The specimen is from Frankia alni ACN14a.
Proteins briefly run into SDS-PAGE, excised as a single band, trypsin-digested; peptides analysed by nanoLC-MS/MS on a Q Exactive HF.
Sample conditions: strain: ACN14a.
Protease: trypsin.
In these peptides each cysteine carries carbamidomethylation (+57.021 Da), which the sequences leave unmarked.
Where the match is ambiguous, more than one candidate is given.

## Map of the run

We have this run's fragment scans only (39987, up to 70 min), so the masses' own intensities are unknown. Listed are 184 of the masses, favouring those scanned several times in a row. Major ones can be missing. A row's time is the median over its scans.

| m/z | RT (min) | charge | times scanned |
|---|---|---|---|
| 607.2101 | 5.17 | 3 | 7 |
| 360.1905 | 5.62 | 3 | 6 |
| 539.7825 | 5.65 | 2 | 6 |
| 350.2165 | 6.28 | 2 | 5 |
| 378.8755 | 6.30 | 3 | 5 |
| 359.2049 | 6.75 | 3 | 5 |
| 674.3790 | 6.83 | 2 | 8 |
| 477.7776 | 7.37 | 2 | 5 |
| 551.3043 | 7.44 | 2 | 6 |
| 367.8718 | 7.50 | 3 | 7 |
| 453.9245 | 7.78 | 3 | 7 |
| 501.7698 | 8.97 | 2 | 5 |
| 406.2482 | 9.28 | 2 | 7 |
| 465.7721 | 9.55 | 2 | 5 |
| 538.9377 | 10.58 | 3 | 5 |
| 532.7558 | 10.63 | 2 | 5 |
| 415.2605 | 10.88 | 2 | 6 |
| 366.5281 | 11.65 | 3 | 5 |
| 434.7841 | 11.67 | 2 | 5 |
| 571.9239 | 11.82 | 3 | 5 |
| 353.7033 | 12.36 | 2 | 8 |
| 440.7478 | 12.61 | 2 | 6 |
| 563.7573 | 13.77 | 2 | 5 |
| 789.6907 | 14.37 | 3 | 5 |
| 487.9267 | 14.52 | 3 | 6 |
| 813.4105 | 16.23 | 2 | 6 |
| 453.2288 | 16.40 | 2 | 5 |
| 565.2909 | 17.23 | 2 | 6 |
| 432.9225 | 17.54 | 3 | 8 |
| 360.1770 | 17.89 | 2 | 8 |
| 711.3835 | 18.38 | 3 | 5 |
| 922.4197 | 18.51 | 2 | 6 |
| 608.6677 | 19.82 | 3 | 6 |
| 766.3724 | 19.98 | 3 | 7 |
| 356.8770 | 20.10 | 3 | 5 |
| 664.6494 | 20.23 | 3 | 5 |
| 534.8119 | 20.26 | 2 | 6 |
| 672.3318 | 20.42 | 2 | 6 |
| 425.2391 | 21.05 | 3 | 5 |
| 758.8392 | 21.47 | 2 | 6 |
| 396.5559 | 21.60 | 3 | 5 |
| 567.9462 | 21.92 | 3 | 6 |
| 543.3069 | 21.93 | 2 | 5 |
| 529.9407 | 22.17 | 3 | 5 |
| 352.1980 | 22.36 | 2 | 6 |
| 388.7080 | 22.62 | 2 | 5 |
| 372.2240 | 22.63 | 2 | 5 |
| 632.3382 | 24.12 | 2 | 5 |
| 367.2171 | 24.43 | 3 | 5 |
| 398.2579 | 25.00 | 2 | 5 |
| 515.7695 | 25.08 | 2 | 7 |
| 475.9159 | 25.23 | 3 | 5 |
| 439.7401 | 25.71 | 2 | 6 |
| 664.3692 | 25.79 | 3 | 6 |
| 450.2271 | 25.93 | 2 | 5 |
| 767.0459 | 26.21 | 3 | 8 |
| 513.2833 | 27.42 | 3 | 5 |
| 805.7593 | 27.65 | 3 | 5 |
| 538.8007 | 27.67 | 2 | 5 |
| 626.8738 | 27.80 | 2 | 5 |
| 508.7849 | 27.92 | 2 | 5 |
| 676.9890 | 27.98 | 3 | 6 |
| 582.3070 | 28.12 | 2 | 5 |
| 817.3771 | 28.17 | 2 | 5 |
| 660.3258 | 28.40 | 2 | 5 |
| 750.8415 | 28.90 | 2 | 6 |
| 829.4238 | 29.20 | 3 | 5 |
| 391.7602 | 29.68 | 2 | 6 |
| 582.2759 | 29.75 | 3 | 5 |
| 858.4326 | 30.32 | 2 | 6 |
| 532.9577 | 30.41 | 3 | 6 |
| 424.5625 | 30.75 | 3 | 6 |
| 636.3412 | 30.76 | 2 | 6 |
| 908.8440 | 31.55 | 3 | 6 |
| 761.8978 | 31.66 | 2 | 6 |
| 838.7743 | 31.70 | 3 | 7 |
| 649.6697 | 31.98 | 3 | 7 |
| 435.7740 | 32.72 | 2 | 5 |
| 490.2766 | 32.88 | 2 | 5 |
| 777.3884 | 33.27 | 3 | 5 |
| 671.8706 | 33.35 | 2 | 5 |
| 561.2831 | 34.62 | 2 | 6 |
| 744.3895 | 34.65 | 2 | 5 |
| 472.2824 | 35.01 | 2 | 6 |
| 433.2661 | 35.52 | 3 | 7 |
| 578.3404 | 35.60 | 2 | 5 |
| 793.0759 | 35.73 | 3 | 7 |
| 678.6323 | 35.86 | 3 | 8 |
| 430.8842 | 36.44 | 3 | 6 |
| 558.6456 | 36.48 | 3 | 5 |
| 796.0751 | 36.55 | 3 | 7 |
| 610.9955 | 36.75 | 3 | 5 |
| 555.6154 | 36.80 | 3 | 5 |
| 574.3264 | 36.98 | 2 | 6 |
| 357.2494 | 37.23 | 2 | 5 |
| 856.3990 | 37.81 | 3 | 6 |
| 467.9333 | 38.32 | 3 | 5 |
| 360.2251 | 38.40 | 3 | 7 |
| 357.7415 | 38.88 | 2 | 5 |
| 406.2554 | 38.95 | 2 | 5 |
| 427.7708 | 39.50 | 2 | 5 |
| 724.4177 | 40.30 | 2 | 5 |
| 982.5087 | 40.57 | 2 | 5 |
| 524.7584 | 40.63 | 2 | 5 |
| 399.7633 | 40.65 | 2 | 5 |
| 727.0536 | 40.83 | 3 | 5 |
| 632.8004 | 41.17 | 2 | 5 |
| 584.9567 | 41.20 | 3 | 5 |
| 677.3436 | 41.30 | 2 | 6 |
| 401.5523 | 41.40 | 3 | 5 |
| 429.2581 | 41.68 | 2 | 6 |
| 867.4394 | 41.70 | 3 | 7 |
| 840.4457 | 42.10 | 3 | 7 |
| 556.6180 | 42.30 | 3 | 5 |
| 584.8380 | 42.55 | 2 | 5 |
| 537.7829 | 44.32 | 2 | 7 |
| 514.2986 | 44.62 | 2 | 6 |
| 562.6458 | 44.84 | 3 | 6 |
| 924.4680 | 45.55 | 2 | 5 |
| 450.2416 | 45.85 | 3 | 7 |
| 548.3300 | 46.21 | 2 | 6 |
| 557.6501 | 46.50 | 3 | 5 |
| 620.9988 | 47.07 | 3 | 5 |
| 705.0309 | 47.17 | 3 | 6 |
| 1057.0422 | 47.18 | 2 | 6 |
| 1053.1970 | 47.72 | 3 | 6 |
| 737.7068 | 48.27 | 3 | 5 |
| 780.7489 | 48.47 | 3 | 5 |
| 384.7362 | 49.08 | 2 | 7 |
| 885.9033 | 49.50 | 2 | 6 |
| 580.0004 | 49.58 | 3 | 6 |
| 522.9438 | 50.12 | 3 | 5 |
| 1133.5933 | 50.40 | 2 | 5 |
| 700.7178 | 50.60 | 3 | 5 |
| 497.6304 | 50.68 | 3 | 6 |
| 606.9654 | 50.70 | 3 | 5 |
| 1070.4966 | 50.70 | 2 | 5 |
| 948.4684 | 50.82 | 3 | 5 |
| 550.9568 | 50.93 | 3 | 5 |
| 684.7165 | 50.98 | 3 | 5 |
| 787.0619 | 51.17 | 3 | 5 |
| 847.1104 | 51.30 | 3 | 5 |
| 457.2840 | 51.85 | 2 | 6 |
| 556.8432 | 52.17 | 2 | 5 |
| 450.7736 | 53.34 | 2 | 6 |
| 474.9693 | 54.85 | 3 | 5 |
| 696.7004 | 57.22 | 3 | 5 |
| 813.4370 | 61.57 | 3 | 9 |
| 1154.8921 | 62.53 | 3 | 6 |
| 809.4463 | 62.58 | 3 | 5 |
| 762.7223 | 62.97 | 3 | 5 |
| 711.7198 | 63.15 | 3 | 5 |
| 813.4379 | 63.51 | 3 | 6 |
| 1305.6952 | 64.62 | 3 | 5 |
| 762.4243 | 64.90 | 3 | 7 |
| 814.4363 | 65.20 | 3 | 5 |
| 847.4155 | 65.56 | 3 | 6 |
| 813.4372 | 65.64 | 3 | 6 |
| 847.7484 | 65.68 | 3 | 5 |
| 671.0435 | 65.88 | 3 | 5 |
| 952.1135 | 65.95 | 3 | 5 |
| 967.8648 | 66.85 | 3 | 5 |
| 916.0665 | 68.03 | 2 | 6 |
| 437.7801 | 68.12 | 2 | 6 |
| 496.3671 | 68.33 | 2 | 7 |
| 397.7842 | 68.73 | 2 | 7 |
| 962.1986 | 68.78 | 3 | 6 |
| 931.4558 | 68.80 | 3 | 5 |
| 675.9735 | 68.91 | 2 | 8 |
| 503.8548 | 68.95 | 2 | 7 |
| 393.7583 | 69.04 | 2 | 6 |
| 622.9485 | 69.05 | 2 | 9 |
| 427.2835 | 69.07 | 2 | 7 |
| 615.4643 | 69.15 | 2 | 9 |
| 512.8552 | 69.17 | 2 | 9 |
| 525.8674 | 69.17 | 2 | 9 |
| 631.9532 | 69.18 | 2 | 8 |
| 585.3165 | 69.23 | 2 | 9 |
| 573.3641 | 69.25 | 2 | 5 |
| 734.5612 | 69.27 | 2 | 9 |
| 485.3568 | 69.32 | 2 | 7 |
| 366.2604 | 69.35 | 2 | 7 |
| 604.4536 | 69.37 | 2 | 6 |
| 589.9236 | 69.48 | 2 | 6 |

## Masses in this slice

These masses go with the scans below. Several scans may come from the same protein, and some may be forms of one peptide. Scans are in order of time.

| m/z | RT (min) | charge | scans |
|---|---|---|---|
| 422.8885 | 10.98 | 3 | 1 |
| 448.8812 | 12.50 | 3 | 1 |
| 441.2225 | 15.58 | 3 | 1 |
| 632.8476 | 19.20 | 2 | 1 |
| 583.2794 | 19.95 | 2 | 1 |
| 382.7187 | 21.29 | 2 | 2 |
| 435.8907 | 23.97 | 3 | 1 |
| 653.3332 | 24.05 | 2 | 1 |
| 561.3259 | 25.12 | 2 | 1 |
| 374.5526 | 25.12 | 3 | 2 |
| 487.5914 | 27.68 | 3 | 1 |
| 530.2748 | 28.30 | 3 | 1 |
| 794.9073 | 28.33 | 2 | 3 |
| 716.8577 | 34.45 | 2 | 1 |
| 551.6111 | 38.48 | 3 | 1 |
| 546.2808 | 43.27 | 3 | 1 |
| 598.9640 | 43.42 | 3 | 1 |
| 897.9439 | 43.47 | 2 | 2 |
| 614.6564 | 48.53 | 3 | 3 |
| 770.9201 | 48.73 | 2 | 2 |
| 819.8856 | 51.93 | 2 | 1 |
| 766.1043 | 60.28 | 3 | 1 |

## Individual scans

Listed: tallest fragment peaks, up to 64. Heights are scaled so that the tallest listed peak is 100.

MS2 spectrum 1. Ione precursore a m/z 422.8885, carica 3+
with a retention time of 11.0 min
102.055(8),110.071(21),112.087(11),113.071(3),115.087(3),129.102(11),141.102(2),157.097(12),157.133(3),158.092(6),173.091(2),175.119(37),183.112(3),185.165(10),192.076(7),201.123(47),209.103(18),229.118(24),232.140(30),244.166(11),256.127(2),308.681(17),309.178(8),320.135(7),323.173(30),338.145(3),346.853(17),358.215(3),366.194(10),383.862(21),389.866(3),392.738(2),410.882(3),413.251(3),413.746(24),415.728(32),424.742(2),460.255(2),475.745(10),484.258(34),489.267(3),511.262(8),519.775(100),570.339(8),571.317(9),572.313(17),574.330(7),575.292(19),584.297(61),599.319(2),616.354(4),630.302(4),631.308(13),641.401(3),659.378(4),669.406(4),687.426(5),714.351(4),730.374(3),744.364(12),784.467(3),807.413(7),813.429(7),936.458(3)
ID: VEAHVDRVEGR (0.99)
What each peak is: imm E = 102.055, imm H = 110.071, imm R-NH3 = 112.087, y1-NH3 = 158.092, y1 = 175.119, a2 = 201.123, internal AH = 209.103, b2 = 229.118, y2 = 232.140, y5++ = 308.681, internal EAH-H2O = 320.135, y8+++ = 323.173, internal EAH = 338.145, y9+++ = 346.853, y6++ = 366.194, y10+++ = 389.866, y7++ = 415.728, y4 = 460.255, y8-NH3++ = 475.745, y8++ = 484.258, y9-NH3++ = 511.262, y9++ = 519.775, y10-H2O++ = 575.292, y10++ = 584.297, y5 = 616.354, y6-NH3 = 714.351, b7 = 807.413, y7-NH3 = 813.429

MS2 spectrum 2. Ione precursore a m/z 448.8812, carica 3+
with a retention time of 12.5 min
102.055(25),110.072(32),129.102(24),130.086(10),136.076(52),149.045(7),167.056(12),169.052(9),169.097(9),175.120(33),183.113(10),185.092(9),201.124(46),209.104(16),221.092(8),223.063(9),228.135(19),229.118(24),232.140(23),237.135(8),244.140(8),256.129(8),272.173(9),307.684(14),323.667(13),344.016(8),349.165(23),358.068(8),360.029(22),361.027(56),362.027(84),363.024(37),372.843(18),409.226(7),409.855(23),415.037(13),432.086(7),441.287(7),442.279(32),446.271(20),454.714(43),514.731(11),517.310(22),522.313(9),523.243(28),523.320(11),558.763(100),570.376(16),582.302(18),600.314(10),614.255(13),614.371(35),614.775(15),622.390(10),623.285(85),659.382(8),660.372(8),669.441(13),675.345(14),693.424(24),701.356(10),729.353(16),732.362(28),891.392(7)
ID: VEAHFDREEGR (0.99)
What each peak is: imm E = 102.055, imm H = 110.072, y1 = 175.120, a2 = 201.124, b2 = 229.118, y2 = 232.140, y5++ = 323.667, y8+++ = 349.165, y9+++ = 372.843, y7++ = 454.714, y8-NH3++ = 514.731, y8++ = 523.243, y9++ = 558.763, y10-NH3++ = 614.775, y10++ = 623.285, y7-NH3 = 891.392

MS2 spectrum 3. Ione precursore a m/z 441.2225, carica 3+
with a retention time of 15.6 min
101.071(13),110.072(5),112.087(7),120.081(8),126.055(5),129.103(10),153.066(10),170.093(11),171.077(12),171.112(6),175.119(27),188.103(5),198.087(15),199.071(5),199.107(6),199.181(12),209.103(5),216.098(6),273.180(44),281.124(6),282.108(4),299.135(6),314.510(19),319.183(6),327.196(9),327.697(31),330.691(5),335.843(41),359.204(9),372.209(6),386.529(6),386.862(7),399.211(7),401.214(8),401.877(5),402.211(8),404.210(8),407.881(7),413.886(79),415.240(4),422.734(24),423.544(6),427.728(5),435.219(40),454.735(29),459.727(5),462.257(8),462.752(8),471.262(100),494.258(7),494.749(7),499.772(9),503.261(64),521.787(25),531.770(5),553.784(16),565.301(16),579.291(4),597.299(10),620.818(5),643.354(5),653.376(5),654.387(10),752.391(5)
ID: QSTPTM(+15.99)DLTRR (0.99)
What each peak is: a1 = 101.071, imm R-NH3 = 112.087, y1 = 175.119, a2 = 188.103, b2-H2O = 198.087, b2-NH3 = 199.071, b2 = 216.098, y4++ = 273.180, b3-H2O = 299.135, y5++ = 330.691, y8+++ = 335.843, y6-CH4SO++ = 372.209, y6++ = 404.210, y3-NH3 = 415.240, y7-CH4SO++ = 422.734, precursor-H2O+++ = 435.219, y7++ = 454.735, y8-CH4SO++ = 471.262, y8-H2O++ = 494.258, y8-NH3++ = 494.749, y8++ = 503.261, y9-CH4SO++ = 521.787, y9++ = 553.784, y10-CH4SO++ = 565.301, y10++ = 597.299, y5-NH3 = 643.354

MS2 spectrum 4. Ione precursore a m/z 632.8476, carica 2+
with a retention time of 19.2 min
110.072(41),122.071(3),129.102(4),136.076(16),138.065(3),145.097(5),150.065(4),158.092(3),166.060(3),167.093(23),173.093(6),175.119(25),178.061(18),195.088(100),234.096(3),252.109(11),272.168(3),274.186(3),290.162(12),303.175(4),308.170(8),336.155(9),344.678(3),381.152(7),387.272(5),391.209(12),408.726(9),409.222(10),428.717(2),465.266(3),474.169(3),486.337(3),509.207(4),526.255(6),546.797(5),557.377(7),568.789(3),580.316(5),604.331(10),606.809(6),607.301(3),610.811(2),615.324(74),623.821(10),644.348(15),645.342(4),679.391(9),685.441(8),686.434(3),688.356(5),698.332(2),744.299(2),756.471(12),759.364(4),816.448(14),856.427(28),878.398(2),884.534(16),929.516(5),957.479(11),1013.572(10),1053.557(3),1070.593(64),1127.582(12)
ID: GHGEQAQAVLVR (0.90) or TAYLHVNYRK (0.05)
What each peak is under the best match: imm H = 110.072, y1-NH3 = 158.092, a2 = 167.093, y1 = 175.119, b2 = 195.088, b3-H2O = 234.096, b3 = 252.109, y2 = 274.186, b4 = 381.152, y3 = 387.272, y4 = 486.337, b5 = 509.207, y5 = 557.377, y11++ = 604.331, y6 = 685.441, y7 = 756.471, y8 = 884.534, y9 = 1013.572, y10-NH3 = 1053.557, y10 = 1070.593
Probably co-isolated: HGLTPDGQVGQR, 2+, precursor 632.82. Ions: y2 = 303.175, b3 = 308.170, b4 = 409.222, y6 = 644.348, y8 = 856.427, y9 = 957.479, y11 = 1127.582

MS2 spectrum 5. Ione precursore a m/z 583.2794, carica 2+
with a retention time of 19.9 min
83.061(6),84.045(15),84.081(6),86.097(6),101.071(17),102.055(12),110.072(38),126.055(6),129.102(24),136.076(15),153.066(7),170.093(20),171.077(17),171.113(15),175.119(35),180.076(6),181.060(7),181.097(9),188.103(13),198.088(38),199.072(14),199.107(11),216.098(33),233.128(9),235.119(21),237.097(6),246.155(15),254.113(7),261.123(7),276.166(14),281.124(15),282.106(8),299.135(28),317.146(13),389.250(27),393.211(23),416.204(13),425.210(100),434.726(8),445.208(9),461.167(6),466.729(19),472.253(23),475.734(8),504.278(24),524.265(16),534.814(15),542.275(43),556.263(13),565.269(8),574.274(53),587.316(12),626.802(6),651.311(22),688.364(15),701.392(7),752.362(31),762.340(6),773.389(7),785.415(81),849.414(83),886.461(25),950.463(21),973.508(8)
Compared with scan 3, the neutral mass is about 156.10 Da lighter. The peaks in common include scan 3's b2 and y1. Moved by the same mass, divided by the ion's charge: that scan's y8++ to 425.210 (y7++ here), y9++ to 475.734 (y8++ here).
ID: QSTPTM(+15.99)DLTR (0.99)
What each peak is: imm Q-NH3 = 84.045, imm L/I = 86.097, a1 = 101.071, internal TP-CO = 171.113, y1 = 175.119, internal TP-H2O = 181.097, a2 = 188.103, b2-H2O = 198.088, b2-NH3 = 199.072, internal TP = 199.107, b2 = 216.098, y2 = 276.166, b3-H2O = 299.135, b3 = 317.146, y3 = 389.250, y7-CH4SO++ = 393.211, y7-H2O++ = 416.204, y7++ = 425.210, internal PTM(+15.99)D = 461.167, y8-H2O++ = 466.729, y8++ = 475.734, y4 = 504.278, precursor-H2O++ = 574.274, y5-CH4SO = 587.316, y5 = 651.311, y6-CH4SO = 688.364, y6 = 752.362, y7-CH4SO = 785.415, y7 = 849.414, y8-CH4SO = 886.461, y8 = 950.463

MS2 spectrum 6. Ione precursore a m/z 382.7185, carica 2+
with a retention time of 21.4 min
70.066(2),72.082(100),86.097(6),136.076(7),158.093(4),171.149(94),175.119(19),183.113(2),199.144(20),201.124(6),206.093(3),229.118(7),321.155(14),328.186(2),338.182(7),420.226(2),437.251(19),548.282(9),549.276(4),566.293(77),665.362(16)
ID: none found

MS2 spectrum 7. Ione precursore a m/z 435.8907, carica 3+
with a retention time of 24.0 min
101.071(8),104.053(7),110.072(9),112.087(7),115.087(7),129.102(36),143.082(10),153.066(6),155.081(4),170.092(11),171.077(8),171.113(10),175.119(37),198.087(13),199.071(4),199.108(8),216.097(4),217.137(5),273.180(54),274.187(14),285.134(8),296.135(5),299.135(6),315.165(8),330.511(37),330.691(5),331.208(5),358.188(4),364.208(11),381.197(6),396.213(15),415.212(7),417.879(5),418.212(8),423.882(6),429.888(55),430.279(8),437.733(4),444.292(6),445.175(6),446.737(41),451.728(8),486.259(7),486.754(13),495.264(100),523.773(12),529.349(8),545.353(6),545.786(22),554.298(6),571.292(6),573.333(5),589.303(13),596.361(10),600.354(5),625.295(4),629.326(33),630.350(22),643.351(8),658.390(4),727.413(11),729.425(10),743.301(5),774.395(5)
Relative to scan 3, this peptide measures about 16.00 Da lighter. Recurring here: that scan's b2, y1, y4++ and y5++. Moved by the same mass, divided by the ion's charge: that scan's y6++ to 396.213, y7++ to 446.737, y8++ to 495.264, y8+++ to 330.511, y9++ to 545.786.
ID: QSTPTMDLTRR (0.99)
What each peak is: a1 = 101.071, imm M = 104.053, imm R-NH3 = 112.087, internal TP-CO = 171.113, y1 = 175.119, b2-H2O = 198.087, b2-NH3 = 199.071, internal TP = 199.108, b2 = 216.097, y4++ = 273.180, b3-H2O = 299.135, y8+++ = 330.511, y5++ = 330.691, y6++ = 396.213, precursor-H2O+++ = 429.888, y7-H2O++ = 437.733, internal PTMD = 445.175, y7++ = 446.737, y8-H2O++ = 486.259, y8-NH3++ = 486.754, y8++ = 495.264, y4 = 545.353, y9++ = 545.786, y10++ = 589.303, y5-NH3 = 643.351, b7-H2O = 743.301, y6-NH3 = 774.395
Probably co-isolated: GTHFHPGELVGR, 3+, precursor 436.23. Ions: b3 = 296.135, y3 = 331.208, y4 = 444.292, y5 = 573.333, y7 = 727.413

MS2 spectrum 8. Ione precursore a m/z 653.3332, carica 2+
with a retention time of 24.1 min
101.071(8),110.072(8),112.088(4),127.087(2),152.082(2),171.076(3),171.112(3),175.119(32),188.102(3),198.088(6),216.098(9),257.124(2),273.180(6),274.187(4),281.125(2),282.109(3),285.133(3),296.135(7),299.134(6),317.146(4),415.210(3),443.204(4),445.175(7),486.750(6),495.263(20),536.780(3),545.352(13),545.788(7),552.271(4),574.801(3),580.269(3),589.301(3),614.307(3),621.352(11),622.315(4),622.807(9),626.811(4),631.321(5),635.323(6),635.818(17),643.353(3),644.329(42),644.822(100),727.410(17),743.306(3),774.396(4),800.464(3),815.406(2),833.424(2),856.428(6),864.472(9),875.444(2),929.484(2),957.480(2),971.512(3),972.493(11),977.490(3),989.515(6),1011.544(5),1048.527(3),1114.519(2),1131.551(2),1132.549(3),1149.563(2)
Same neutral mass as scan 7, at another charge and at about the same time. Recurring here: scan 7's b2, y1, y4, y8++, y9++ and y10++.
ID: QSTPTMDLTRR (0.99)
What each peak is: a1 = 101.071, imm R-NH3 = 112.088, y1 = 175.119, a2 = 188.102, b2-H2O = 198.088, b2 = 216.098, b3-H2O = 299.134, b3 = 317.146, internal PTMD = 445.175, y8-NH3++ = 486.750, y8++ = 495.263, y9-H2O++ = 536.780, y4 = 545.352, y9++ = 545.788, y10++ = 589.301, y5-NH3 = 643.353, precursor-H2O++ = 644.329, precursor-NH3++ = 644.822, b7-H2O = 743.306, y6-NH3 = 774.396, y7-NH3 = 875.444, y8-H2O = 971.512, y8-NH3 = 972.493, y8 = 989.515, b10-NH3 = 1114.519, b10 = 1131.551
Probably co-isolated: GTHFHPGELVGR, 2+, precursor 653.84. Ions: b3 = 296.135, b4 = 443.204, y7 = 727.410, y8 = 864.472, y9 = 1011.544, b11 = 1132.549

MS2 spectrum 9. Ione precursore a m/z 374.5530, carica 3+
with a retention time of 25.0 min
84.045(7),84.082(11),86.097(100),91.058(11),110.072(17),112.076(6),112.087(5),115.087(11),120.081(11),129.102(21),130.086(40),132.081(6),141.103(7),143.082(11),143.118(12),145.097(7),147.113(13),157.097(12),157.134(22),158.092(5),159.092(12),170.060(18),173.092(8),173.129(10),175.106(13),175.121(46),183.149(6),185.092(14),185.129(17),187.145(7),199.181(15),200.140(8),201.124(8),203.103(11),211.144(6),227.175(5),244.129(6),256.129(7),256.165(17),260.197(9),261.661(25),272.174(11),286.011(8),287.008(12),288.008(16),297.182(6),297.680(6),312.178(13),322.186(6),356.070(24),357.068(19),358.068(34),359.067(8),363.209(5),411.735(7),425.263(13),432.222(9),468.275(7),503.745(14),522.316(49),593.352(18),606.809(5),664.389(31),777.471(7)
ID: TTAALAAPLHR (0.99)
What each peak is: imm L/I = 86.097, imm H = 110.072, imm R-NH3 = 112.087, internal AA-CO = 115.087, internal AA = 143.082, internal TA-CO = 145.097, internal AL-CO = 157.134, y1-NH3 = 158.092, internal TA = 173.092, a2 = 175.106, y1 = 175.121, internal PL-CO = 183.149, b2-H2O = 185.092, internal AL = 185.129, b2 = 203.103, internal PL = 211.144, internal TAA = 244.129, b3-H2O = 256.129, internal AAL = 256.165, y4++ = 261.661, y5++ = 297.182, y2 = 312.178, y3 = 425.263, y4 = 522.316, y5 = 593.352, y6 = 664.389, y7 = 777.471

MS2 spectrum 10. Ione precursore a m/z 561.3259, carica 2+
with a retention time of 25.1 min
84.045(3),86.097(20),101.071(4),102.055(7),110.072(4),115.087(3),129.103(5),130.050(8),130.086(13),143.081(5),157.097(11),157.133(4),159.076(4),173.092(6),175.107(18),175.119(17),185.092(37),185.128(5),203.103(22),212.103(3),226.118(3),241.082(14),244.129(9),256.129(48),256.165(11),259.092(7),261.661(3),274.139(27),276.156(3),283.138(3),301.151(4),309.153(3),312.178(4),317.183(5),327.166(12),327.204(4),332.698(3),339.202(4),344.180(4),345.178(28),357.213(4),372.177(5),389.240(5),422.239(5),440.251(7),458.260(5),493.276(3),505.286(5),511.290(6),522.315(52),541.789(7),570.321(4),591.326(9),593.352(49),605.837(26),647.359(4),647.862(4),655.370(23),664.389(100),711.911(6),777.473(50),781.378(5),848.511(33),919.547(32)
Same neutral mass as scan 9, at another charge and at about the same time. The peaks in common include that scan's b2, y1, y2, y4, y5, y6 and y7.
ID: TTAALAAPLHR (0.99)
What each peak is: imm L/I = 86.097, imm H = 110.072, internal AA-CO = 115.087, internal AA = 143.081, internal AL-CO = 157.133, internal TA = 173.092, a2 = 175.107, y1 = 175.119, b2-H2O = 185.092, internal AL = 185.128, b2 = 203.103, internal TAA-H2O = 226.118, internal TAA = 244.129, b3-H2O = 256.129, internal AAL = 256.165, b3 = 274.139, y2 = 312.178, a4 = 317.183, b4-H2O = 327.166, internal AALA = 327.204, y6++ = 332.698, b4 = 345.178, internal TAAL = 357.213, y7++ = 389.240, b5-H2O = 440.251, b5 = 458.260, y4-NH3 = 505.286, b6-H2O = 511.290, y4 = 522.315, y5 = 593.352, y6-NH3 = 647.359, y6 = 664.389, y7 = 777.473, y8 = 848.511, y9 = 919.547

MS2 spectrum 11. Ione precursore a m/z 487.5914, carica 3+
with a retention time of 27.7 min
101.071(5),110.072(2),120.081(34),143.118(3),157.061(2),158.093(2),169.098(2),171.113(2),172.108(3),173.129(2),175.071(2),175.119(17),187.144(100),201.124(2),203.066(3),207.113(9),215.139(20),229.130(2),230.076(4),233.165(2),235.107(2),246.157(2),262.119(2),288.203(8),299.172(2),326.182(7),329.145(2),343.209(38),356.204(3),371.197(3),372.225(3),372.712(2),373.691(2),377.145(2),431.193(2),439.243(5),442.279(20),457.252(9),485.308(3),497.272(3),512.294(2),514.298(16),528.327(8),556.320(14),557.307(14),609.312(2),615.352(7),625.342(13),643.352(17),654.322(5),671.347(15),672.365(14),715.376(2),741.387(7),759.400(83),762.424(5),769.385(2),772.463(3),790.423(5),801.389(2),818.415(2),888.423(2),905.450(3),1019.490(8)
ID: RQATVSFNDVPAR (0.99)
What each peak is: imm Q = 101.071, imm F = 120.081, y1-NH3 = 158.093, internal PA = 169.098, y3++ = 172.108, internal TV-CO = 173.129, y1 = 175.119, internal TV = 201.124, internal SF-CO = 207.113, b4++ = 229.130, internal ND = 230.076, internal SF = 235.107, y2 = 246.157, internal FN = 262.119, y3-NH3 = 326.182, internal NDV = 329.145, y3 = 343.209, b3 = 356.204, internal FND = 377.145, b4-H2O = 439.243, y4 = 442.279, b4 = 457.252, a5 = 528.327, b5 = 556.320, y5 = 557.307, b6-H2O = 625.342, b6 = 643.352, y6-NH3 = 654.322, y6 = 671.347, a7 = 762.424, b7 = 790.423, y7-NH3 = 801.389, y7 = 818.415, y8-NH3 = 888.423, y8 = 905.450, b9 = 1019.490

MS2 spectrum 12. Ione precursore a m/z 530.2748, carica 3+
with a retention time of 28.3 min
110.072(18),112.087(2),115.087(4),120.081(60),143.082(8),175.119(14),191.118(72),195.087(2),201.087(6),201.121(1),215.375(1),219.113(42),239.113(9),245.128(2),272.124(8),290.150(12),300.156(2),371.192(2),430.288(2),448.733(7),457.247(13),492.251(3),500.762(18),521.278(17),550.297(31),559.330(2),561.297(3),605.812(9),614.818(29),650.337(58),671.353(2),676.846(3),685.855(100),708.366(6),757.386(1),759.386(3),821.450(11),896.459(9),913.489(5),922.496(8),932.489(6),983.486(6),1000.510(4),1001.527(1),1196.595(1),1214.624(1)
ID: AFAAEVSPQEEVRR (0.99)
What each peak is: imm R-NH3 = 112.087, internal AA-CO = 115.087, imm F = 120.081, internal AA = 143.082, y1 = 175.119, a2 = 191.118, internal AE = 201.087, b2 = 219.113, internal AAE = 272.124, b3 = 290.150, internal AEV = 300.156, internal AAEV = 371.192, y3 = 430.288, y7-NH3++ = 448.733, y7++ = 457.247, y8-NH3++ = 492.251, y8++ = 500.762, y9++ = 550.297, y4 = 559.330, y10-H2O++ = 605.812, y10++ = 614.818, y11++ = 650.337, y5-NH3 = 671.353, y12-H2O++ = 676.846, y12++ = 685.855, y13++ = 759.386, y7-NH3 = 896.459, y7 = 913.489, y8-NH3 = 983.486, y8 = 1000.510
Probably co-isolated: HTIFGEVTR, 2+, precursor 530.28. Ions: b2 = 239.113, y5 = 561.297, y6 = 708.366, y7 = 821.450, y8 = 922.496

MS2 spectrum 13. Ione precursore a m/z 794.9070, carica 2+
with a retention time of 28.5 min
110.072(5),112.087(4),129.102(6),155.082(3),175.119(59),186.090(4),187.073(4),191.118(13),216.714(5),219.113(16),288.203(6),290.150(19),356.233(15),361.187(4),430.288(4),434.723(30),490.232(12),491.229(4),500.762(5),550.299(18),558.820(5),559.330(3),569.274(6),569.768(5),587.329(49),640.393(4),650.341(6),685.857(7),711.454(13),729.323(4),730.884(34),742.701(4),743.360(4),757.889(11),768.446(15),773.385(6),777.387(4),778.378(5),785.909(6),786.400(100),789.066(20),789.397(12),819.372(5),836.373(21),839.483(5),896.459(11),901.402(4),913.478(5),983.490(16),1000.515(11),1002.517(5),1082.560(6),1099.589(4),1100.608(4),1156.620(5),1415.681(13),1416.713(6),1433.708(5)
The same neutral mass as scan 12, at another charge and at about the same time. The peaks in common include scan 12's y3, y4, y7, y8, y8++, y9++, y11++ and y12++.
ID: AFAAEVSPQEEVRR (0.99)
What each peak is: imm R-NH3 = 112.087, y1 = 175.119, a2 = 191.118, b2 = 219.113, b3 = 290.150, b4 = 361.187, y3 = 430.288, b5 = 490.232, y8++ = 500.762, y9++ = 550.299, y4 = 559.330, y11++ = 650.341, y12++ = 685.857, b8 = 773.385, precursor-H2O++ = 785.909, precursor-NH3++ = 786.400, y7-NH3 = 896.459, y7 = 913.478, y8-NH3 = 983.490, y8 = 1000.515, y9-NH3 = 1082.560, y9 = 1099.589

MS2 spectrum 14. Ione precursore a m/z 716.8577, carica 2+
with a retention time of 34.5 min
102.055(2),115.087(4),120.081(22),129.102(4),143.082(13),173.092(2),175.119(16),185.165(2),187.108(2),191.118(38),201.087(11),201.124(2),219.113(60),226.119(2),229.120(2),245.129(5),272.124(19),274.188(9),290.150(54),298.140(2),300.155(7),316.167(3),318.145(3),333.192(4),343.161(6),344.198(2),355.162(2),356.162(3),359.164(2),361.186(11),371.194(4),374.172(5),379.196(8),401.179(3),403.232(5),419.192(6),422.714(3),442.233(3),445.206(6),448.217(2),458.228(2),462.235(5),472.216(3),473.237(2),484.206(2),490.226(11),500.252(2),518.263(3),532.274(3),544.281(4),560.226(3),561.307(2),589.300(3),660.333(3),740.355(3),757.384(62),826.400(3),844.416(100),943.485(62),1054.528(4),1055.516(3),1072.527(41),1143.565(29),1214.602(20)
Relative to scan 13, this peptide measures about 156.10 Da lighter. The peaks in common include that scan's b2, b3, b4, b5 and y1. Shifted by that mass, divided by the ion's charge: scan 13's y3 to 274.188 (y2 here), y4 to 403.232 (y3 here), y7 to 757.384 (y6 here), y8 to 844.416 (y7 here), y8++ to 422.714 (y7++ here).
ID: AFAAEVSPQEEVR (0.99)
What each peak is: imm E = 102.055, internal AA-CO = 115.087, imm F = 120.081, internal AA = 143.082, internal AE-CO = 173.092, y1 = 175.119, internal VS = 187.108, a2 = 191.118, internal AE = 201.087, internal EV-CO = 201.124, b2 = 219.113, internal PQ = 226.119, internal EV = 229.120, internal AAE = 272.124, y2 = 274.188, b3 = 290.150, internal AEV = 300.155, a4 = 333.192, internal PQE = 355.162, b4 = 361.186, internal AAEV = 371.194, y6++ = 379.196, y3 = 403.232, internal FAAE = 419.192, y7++ = 422.714, a5 = 462.235, b5-H2O = 472.216, internal PQEE = 484.206, b5 = 490.226, y4 = 532.274, a6 = 561.307, b6 = 589.300, y5 = 660.333, y6-NH3 = 740.355, y6 = 757.384, y7-H2O = 826.400, y7 = 844.416, y8 = 943.485, y9 = 1072.527, y10 = 1143.565, y11 = 1214.602

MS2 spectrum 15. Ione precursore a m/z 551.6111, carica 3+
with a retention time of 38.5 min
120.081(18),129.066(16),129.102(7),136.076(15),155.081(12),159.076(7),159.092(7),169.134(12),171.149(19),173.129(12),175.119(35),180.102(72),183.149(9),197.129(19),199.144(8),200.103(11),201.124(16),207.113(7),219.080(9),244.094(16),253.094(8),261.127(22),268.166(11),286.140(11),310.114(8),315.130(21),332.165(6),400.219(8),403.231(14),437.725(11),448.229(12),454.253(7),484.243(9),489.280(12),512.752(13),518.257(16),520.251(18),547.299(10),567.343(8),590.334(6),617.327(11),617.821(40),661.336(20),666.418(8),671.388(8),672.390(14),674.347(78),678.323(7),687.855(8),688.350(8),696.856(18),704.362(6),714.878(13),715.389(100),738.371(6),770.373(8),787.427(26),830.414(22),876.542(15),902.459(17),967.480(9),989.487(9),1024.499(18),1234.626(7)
ID: LM(+15.99)ASPLGHDPAVWSR (0.99)
What each peak is: imm W = 159.092, y1 = 175.119, b2-CH4SO = 197.129, b2 = 261.127, b3-CH4SO = 268.166, internal GHD = 310.114, b3 = 332.165, y3 = 448.229, y8++ = 484.243, y9++ = 512.752, b10++ = 518.257, internal PLGHD = 520.251, y4 = 547.299, y11++ = 617.821, y12++ = 661.336, y13-H2O++ = 687.855, y13-NH3++ = 688.350, y13++ = 696.856, y6 = 715.389, y14-CH4SO++ = 738.371, y14++ = 770.373, y7 = 830.414, y8 = 967.480, y9 = 1024.499, y11 = 1234.626

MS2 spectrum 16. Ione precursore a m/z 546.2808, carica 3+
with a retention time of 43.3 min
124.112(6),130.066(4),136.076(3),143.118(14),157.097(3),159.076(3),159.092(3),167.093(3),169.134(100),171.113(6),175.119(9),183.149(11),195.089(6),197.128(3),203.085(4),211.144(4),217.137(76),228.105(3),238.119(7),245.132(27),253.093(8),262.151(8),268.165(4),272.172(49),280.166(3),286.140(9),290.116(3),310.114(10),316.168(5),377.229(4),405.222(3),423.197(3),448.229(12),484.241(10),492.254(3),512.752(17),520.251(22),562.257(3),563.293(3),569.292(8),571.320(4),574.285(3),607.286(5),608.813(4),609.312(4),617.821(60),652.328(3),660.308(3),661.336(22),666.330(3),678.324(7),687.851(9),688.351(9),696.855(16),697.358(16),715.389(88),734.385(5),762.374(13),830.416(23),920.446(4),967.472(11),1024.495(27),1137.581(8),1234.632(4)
Compared with scan 15, this peptide measures about 15.99 Da lighter. The peaks in common include scan 15's y8, y8++, y9, y9++, y11, y11++, y12++ and y13++. Moved by the same mass, divided by the ion's charge: that scan's b2 to 245.132, b3 to 316.168, y14++ to 762.374.
ID: LMASPLGHDPAVWSR (0.99)
What each peak is: internal LG-CO = 143.118, internal AS = 159.076, imm W = 159.092, internal GH-CO = 167.093, internal LG = 171.113, y1 = 175.119, internal PL-CO = 183.149, internal GH = 195.089, internal MA = 203.085, internal PL = 211.144, a2 = 217.137, b2 = 245.132, internal HD = 253.093, y2 = 262.151, internal PLG = 268.165, internal MAS = 290.116, internal GHD = 310.114, b3 = 316.168, internal PLGH = 405.222, internal LGHD = 423.197, y3 = 448.229, y8++ = 484.241, y9++ = 512.752, internal PLGHD = 520.251, y10++ = 569.292, y11-H2O++ = 608.813, y11-NH3++ = 609.312, y11++ = 617.821, y12-H2O++ = 652.328, y12++ = 661.336, y13-H2O++ = 687.851, b13++ = 688.351, y13++ = 696.855, y13++ 13C = 697.358, y6 = 715.389, y14++ = 762.374, y7 = 830.416, y8 = 967.472, y9 = 1024.495, y10 = 1137.581, y11 = 1234.632

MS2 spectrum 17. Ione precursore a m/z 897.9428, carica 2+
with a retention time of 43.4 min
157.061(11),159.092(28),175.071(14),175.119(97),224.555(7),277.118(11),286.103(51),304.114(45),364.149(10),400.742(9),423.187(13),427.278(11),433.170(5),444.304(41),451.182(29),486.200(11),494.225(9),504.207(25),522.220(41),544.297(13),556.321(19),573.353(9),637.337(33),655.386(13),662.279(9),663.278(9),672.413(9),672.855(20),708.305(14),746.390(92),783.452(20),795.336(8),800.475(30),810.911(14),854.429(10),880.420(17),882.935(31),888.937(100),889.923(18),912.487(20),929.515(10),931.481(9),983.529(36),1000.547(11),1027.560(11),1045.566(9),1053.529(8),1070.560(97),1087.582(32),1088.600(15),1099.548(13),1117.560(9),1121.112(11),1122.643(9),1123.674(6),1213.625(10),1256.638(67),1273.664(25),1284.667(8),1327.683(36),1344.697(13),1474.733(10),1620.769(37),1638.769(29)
ID: SSEFAWSAEQVELRR (0.99)
What each peak is: b2-H2O = 157.061, imm W = 159.092, b2 = 175.071, y1 = 175.119, internal EF = 277.118, b3-H2O = 286.103, b3 = 304.114, internal SEF = 364.149, a4 = 423.187, y3-NH3 = 427.278, b4-H2O = 433.170, y3 = 444.304, b4 = 451.182, a5 = 494.225, b5-H2O = 504.207, b5 = 522.220, y9++ = 544.297, y4-NH3 = 556.321, y4 = 573.353, y10++ = 637.337, y5-NH3 = 655.386, y5 = 672.413, y11++ = 672.855, b6 = 708.305, y12++ = 746.390, y6-NH3 = 783.452, b7 = 795.336, y6 = 800.475, y13++ = 810.911, y14++ = 854.429, precursor-H2O++ = 888.937, y7-NH3 = 912.487, y7 = 929.515, y8-NH3 = 983.529, y8 = 1000.547, y9-NH3 = 1070.560, y9 = 1087.582, y10-NH3 = 1256.638, y10 = 1273.664, y11-NH3 = 1327.683, y11 = 1344.697, y12-NH3 = 1474.733, b14 = 1620.769

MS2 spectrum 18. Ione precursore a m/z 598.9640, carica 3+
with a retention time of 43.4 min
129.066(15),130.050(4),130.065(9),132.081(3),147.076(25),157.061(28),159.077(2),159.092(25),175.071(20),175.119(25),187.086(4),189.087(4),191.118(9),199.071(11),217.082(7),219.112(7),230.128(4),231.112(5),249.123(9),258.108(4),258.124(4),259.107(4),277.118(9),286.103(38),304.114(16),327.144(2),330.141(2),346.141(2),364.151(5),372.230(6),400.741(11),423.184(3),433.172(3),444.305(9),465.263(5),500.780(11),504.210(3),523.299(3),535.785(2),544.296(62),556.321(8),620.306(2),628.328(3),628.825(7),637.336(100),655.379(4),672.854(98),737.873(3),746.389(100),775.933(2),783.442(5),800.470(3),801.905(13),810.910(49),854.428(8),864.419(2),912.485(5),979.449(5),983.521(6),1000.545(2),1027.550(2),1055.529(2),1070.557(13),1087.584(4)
The same neutral mass as scan 17, at another charge and at about the same time. Shared peaks include that scan's y8, y9, y9++, y10++, y11++, y12++, y13++ and y14++.
ID: SSEFAWSAEQVELRR (0.99)
What each peak is: a2 = 147.076, b2-H2O = 157.061, internal SA = 159.077, imm W = 159.092, b2 = 175.071, y1 = 175.119, internal SE-CO = 189.087, internal FA-CO = 191.118, internal SE-H2O = 199.071, internal SE = 217.082, internal FA = 219.112, internal AW-CO = 230.128, internal EF-CO = 249.123, internal EQ = 258.108, internal AW = 258.124, internal EF-H2O = 259.107, internal EF = 277.118, b3-H2O = 286.103, b3 = 304.114, internal SEF-H2O = 346.141, internal SEF = 364.151, y6++ = 400.741, b4-H2O = 433.172, y3 = 444.305, y7++ = 465.263, y8++ = 500.780, b5-H2O = 504.210, y9-NH3++ = 535.785, y9++ = 544.296, y4-NH3 = 556.321, y10-H2O++ = 628.328, y10-NH3++ = 628.825, y10++ = 637.336, y11++ = 672.854, y12-NH3++ = 737.873, y12++ = 746.389, y6-NH3 = 783.442, y6 = 800.470, y13-H2O++ = 801.905, y13++ = 810.910, y14++ = 854.428, y7-NH3 = 912.485, y8-NH3 = 983.521, y8 = 1000.545, y9-NH3 = 1070.557, y9 = 1087.584

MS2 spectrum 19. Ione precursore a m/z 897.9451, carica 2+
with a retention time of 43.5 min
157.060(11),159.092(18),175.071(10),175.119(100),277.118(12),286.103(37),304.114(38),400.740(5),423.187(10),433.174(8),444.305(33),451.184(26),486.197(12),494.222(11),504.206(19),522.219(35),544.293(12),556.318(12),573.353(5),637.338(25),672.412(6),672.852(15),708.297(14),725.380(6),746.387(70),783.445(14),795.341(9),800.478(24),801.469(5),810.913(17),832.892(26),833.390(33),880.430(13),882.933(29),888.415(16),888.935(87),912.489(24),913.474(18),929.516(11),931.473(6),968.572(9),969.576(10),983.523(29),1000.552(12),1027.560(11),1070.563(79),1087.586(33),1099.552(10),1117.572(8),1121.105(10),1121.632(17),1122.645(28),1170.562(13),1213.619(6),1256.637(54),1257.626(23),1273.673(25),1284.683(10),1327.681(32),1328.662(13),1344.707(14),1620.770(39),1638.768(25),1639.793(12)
The same precursor as scan 17 and at about the same time. The peaks in common include that scan's y9, y9++, y10, y10++, y11, y11++, y12++ and y13++.
ID: SSEFAWSAEQVELRR (0.99)
What each peak is: b2-H2O = 157.060, imm W = 159.092, b2 = 175.071, y1 = 175.119, internal EF = 277.118, b3-H2O = 286.103, b3 = 304.114, a4 = 423.187, b4-H2O = 433.174, y3 = 444.305, b4 = 451.184, a5 = 494.222, b5-H2O = 504.206, b5 = 522.219, y9++ = 544.293, y4-NH3 = 556.318, y4 = 573.353, y10++ = 637.338, y5 = 672.412, y11++ = 672.852, b6 = 708.297, y12++ = 746.387, y6-NH3 = 783.445, b7 = 795.341, y6 = 800.478, y13++ = 810.913, precursor-H2O++ = 888.935, y7-NH3 = 912.489, y7 = 929.516, y8-NH3 = 983.523, y8 = 1000.552, y9-NH3 = 1070.563, y9 = 1087.586, y10-NH3 = 1256.637, y10 = 1273.673, y11-NH3 = 1327.681, y11 = 1344.707, b14 = 1620.770

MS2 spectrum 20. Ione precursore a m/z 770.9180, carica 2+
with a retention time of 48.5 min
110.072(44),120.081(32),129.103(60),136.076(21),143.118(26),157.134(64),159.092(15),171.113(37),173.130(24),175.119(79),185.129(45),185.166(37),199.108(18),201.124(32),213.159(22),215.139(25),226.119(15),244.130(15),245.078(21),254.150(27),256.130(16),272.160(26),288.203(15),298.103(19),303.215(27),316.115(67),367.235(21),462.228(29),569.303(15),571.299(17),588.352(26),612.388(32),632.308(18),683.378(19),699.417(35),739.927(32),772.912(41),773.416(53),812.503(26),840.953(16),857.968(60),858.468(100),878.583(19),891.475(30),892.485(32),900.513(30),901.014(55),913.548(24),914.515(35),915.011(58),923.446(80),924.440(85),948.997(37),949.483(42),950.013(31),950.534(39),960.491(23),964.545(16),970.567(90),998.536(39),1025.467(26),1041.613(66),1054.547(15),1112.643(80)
ID: EDAIAAGTLSGPAVLR (0.99)
What each peak is: y1 = 175.119, internal GPA = 226.119, b2 = 245.078, internal GTL-H2O = 254.150, internal GTL = 272.160, y2 = 288.203, b3-H2O = 298.103, b3 = 316.115, y6 = 612.388, y7 = 699.417, y8 = 812.503, y9 = 913.548, y10 = 970.567, y11 = 1041.613, y12 = 1112.643

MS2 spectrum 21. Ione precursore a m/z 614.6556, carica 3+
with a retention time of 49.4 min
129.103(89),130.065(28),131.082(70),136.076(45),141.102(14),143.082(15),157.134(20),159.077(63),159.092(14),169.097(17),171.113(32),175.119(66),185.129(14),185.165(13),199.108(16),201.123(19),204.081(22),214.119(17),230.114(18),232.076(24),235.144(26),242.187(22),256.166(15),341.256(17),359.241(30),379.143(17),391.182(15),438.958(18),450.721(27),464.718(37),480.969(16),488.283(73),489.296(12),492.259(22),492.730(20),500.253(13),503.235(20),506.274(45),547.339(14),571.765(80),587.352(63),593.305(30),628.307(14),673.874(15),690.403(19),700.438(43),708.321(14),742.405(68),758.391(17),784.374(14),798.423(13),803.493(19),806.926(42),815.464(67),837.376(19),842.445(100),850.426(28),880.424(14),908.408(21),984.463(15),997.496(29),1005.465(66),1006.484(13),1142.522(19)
ID: SAAEHREFVDLVEALR (0.99)
What each peak is: a2 = 131.082, internal AA = 143.082, internal AL-CO = 157.134, b2 = 159.077, y1 = 175.119, internal AL = 185.129, b3 = 230.114, y3 = 359.241, b7++ = 391.182, b8++ = 464.718, y4 = 488.283, b10++ = 571.765, y5 = 587.352, b11++ = 628.307, y11++ = 673.874, y6 = 700.438, y12++ = 742.405, y13++ = 806.926, y7 = 815.464, y14++ = 842.445, b10 = 1142.522

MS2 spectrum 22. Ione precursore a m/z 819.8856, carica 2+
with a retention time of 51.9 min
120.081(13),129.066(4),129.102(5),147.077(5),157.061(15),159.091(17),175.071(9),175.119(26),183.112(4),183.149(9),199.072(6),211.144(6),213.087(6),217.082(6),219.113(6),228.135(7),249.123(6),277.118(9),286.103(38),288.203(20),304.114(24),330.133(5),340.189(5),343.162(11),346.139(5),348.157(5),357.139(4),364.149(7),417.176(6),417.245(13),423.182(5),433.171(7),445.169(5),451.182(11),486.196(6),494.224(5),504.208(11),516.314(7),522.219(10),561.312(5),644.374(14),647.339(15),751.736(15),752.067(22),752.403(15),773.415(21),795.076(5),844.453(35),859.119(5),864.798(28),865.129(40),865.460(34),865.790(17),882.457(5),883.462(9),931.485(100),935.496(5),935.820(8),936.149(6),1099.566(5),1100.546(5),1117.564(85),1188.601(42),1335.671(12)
Against scan 18, this peptide measures about 156.11 Da lighter. The peaks in common include scan 18's b2, b3 and y1. Moved by the same mass: that scan's y9 to 931.485 (y8 here).
ID: SSEFAWSAEQVELR (0.90)
What each peak is: imm F = 120.081, a2 = 147.077, b2-H2O = 157.061, imm W = 159.091, b2 = 175.071, y1 = 175.119, internal SE-H2O = 199.072, internal SE = 217.082, internal FA = 219.113, internal QV = 228.135, internal EF-CO = 249.123, internal EF = 277.118, b3-H2O = 286.103, y2 = 288.203, b3 = 304.114, internal SEF-H2O = 346.139, internal EFA = 348.157, internal SEF = 364.149, y3 = 417.245, b4-H2O = 433.171, b4 = 451.182, a5 = 494.224, b5-H2O = 504.208, y4 = 516.314, b5 = 522.219, y5 = 644.374, y6 = 773.415, y7 = 844.453, y8 = 931.485, y9-NH3 = 1100.546, y9 = 1117.564, y10 = 1188.601, y11 = 1335.671

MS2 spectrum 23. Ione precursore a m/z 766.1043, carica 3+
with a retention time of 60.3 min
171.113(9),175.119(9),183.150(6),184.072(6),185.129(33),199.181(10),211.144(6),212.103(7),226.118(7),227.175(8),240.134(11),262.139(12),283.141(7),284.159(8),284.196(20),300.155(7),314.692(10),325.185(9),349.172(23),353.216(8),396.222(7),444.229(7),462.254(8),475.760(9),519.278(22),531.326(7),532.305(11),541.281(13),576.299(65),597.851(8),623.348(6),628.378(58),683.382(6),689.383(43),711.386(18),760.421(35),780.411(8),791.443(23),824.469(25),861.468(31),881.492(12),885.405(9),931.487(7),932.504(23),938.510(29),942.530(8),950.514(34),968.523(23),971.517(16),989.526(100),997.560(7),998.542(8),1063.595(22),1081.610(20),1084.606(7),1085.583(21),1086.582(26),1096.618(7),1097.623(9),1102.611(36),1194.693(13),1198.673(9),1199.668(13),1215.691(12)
ID: ALVCGPLLGSIILGATALGGLSDK (0.99)
What each peak is: internal LG = 171.113, internal PL-CO = 183.150, b2 = 185.129, internal LL-CO = 199.181, internal PL = 211.144, internal LL = 227.175, y2 = 262.139, b3 = 284.196, y3 = 349.172, b4 = 444.229, y4 = 462.254, y5 = 519.278, y6 = 576.299, y7 = 689.383, b7 = 711.386, y8 = 760.421, b8 = 824.469, y9 = 861.468, b9 = 881.492, y10 = 932.504, b10-H2O = 950.514, b10 = 968.523, y11-H2O = 971.517, y11 = 989.526, y21-NH3++ = 998.542, b11-H2O = 1063.595, b11 = 1081.610, y12-H2O = 1084.606, y12-NH3 = 1085.583, y12-NH3 13C = 1086.582, y12 = 1102.611, b12 = 1194.693, y13-NH3 = 1198.673, y13-NH3 13C = 1199.668, y13 = 1215.691

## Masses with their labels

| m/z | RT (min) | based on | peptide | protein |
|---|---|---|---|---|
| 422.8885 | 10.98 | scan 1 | VEAHVDRVEGR | Acyl-coenzyme A thioesterase THEM4 (Q0RGG5) |
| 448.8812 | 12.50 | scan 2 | VEAHFDREEGR | a variant or close relative of Acyl-coenzyme A thioesterase THEM4 (Q0RGG5) |
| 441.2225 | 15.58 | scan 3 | QSTPTM(+15.99)DLTRR | Acyl-CoA dehydrogenase (Q0RTP3) |
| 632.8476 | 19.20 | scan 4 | GHGEQAQAVLVR | Uncharacterized protein (Q0RMX8) |
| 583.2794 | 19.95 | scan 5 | QSTPTM(+15.99)DLTR | Acyl-CoA dehydrogenase (Q0RTP3) |
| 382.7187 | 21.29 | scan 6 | unlabelled | - |
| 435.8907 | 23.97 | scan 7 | QSTPTMDLTRR | Acyl-CoA dehydrogenase (Q0RTP3) |
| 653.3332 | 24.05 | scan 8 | QSTPTMDLTRR | Acyl-CoA dehydrogenase (Q0RTP3) |
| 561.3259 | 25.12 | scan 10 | TTAALAAPLHR | Acyl-CoA dehydrogenase (Q0RTP3) |
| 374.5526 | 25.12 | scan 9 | TTAALAAPLHR | Acyl-CoA dehydrogenase (Q0RTP3) |
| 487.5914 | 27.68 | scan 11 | RQATVSFNDVPAR | Acyl-CoA dehydrogenase (Q0RTP3) |
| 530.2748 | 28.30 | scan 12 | AFAAEVSPQEEVRR | Acyl-CoA dehydrogenase (Q0RTP3) |
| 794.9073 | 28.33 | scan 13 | AFAAEVSPQEEVRR | Acyl-CoA dehydrogenase (Q0RTP3) |
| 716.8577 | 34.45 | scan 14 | AFAAEVSPQEEVR | Acyl-CoA dehydrogenase (Q0RTP3) |
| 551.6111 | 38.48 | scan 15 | LM(+15.99)ASPLGHDPAVWSR | Acyl-CoA dehydrogenase (Q0RTP3) |
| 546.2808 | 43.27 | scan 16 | LMASPLGHDPAVWSR | Acyl-CoA dehydrogenase (Q0RTP3) |
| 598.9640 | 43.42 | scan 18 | SSEFAWSAEQVELRR | Acyl-CoA dehydrogenase (Q0RTP3) |
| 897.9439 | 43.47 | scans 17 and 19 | SSEFAWSAEQVELRR | Acyl-CoA dehydrogenase (Q0RTP3) |
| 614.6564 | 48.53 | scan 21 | SAAEHREFVDLVEALR | Acyl-coenzyme A thioesterase THEM4 (Q0RGG5) |
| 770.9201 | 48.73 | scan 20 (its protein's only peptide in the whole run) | EDAIAAGTLSGPAVLR | OsmC-like protein (Q0RHF3) (rests on one peptide) |
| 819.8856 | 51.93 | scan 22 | SSEFAWSAEQVELR | Acyl-CoA dehydrogenase (Q0RTP3) |
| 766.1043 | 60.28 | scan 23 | ALVCGPLLGSIILGATALGGLSDK | Acyl-CoA dehydrogenase (Q0RTP3) |

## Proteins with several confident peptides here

- Scans 1, 2 and 21: 3 peptides of Acyl-coenzyme A thioesterase THEM4 (FRAAL4781, Q0RGG5) or of its close relatives.
- Scans 3, 5, 7, 8, 9, 10, 11, 12, 13, 14, 15, 16, 17, 18, 19, 22 and 23: 10 peptides of Acyl-CoA dehydrogenase (FRAAL0379, Q0RTP3). These scans cover residues 2-16, 20-48, 84-107, 122-132 and 242-264 of its 426 residues.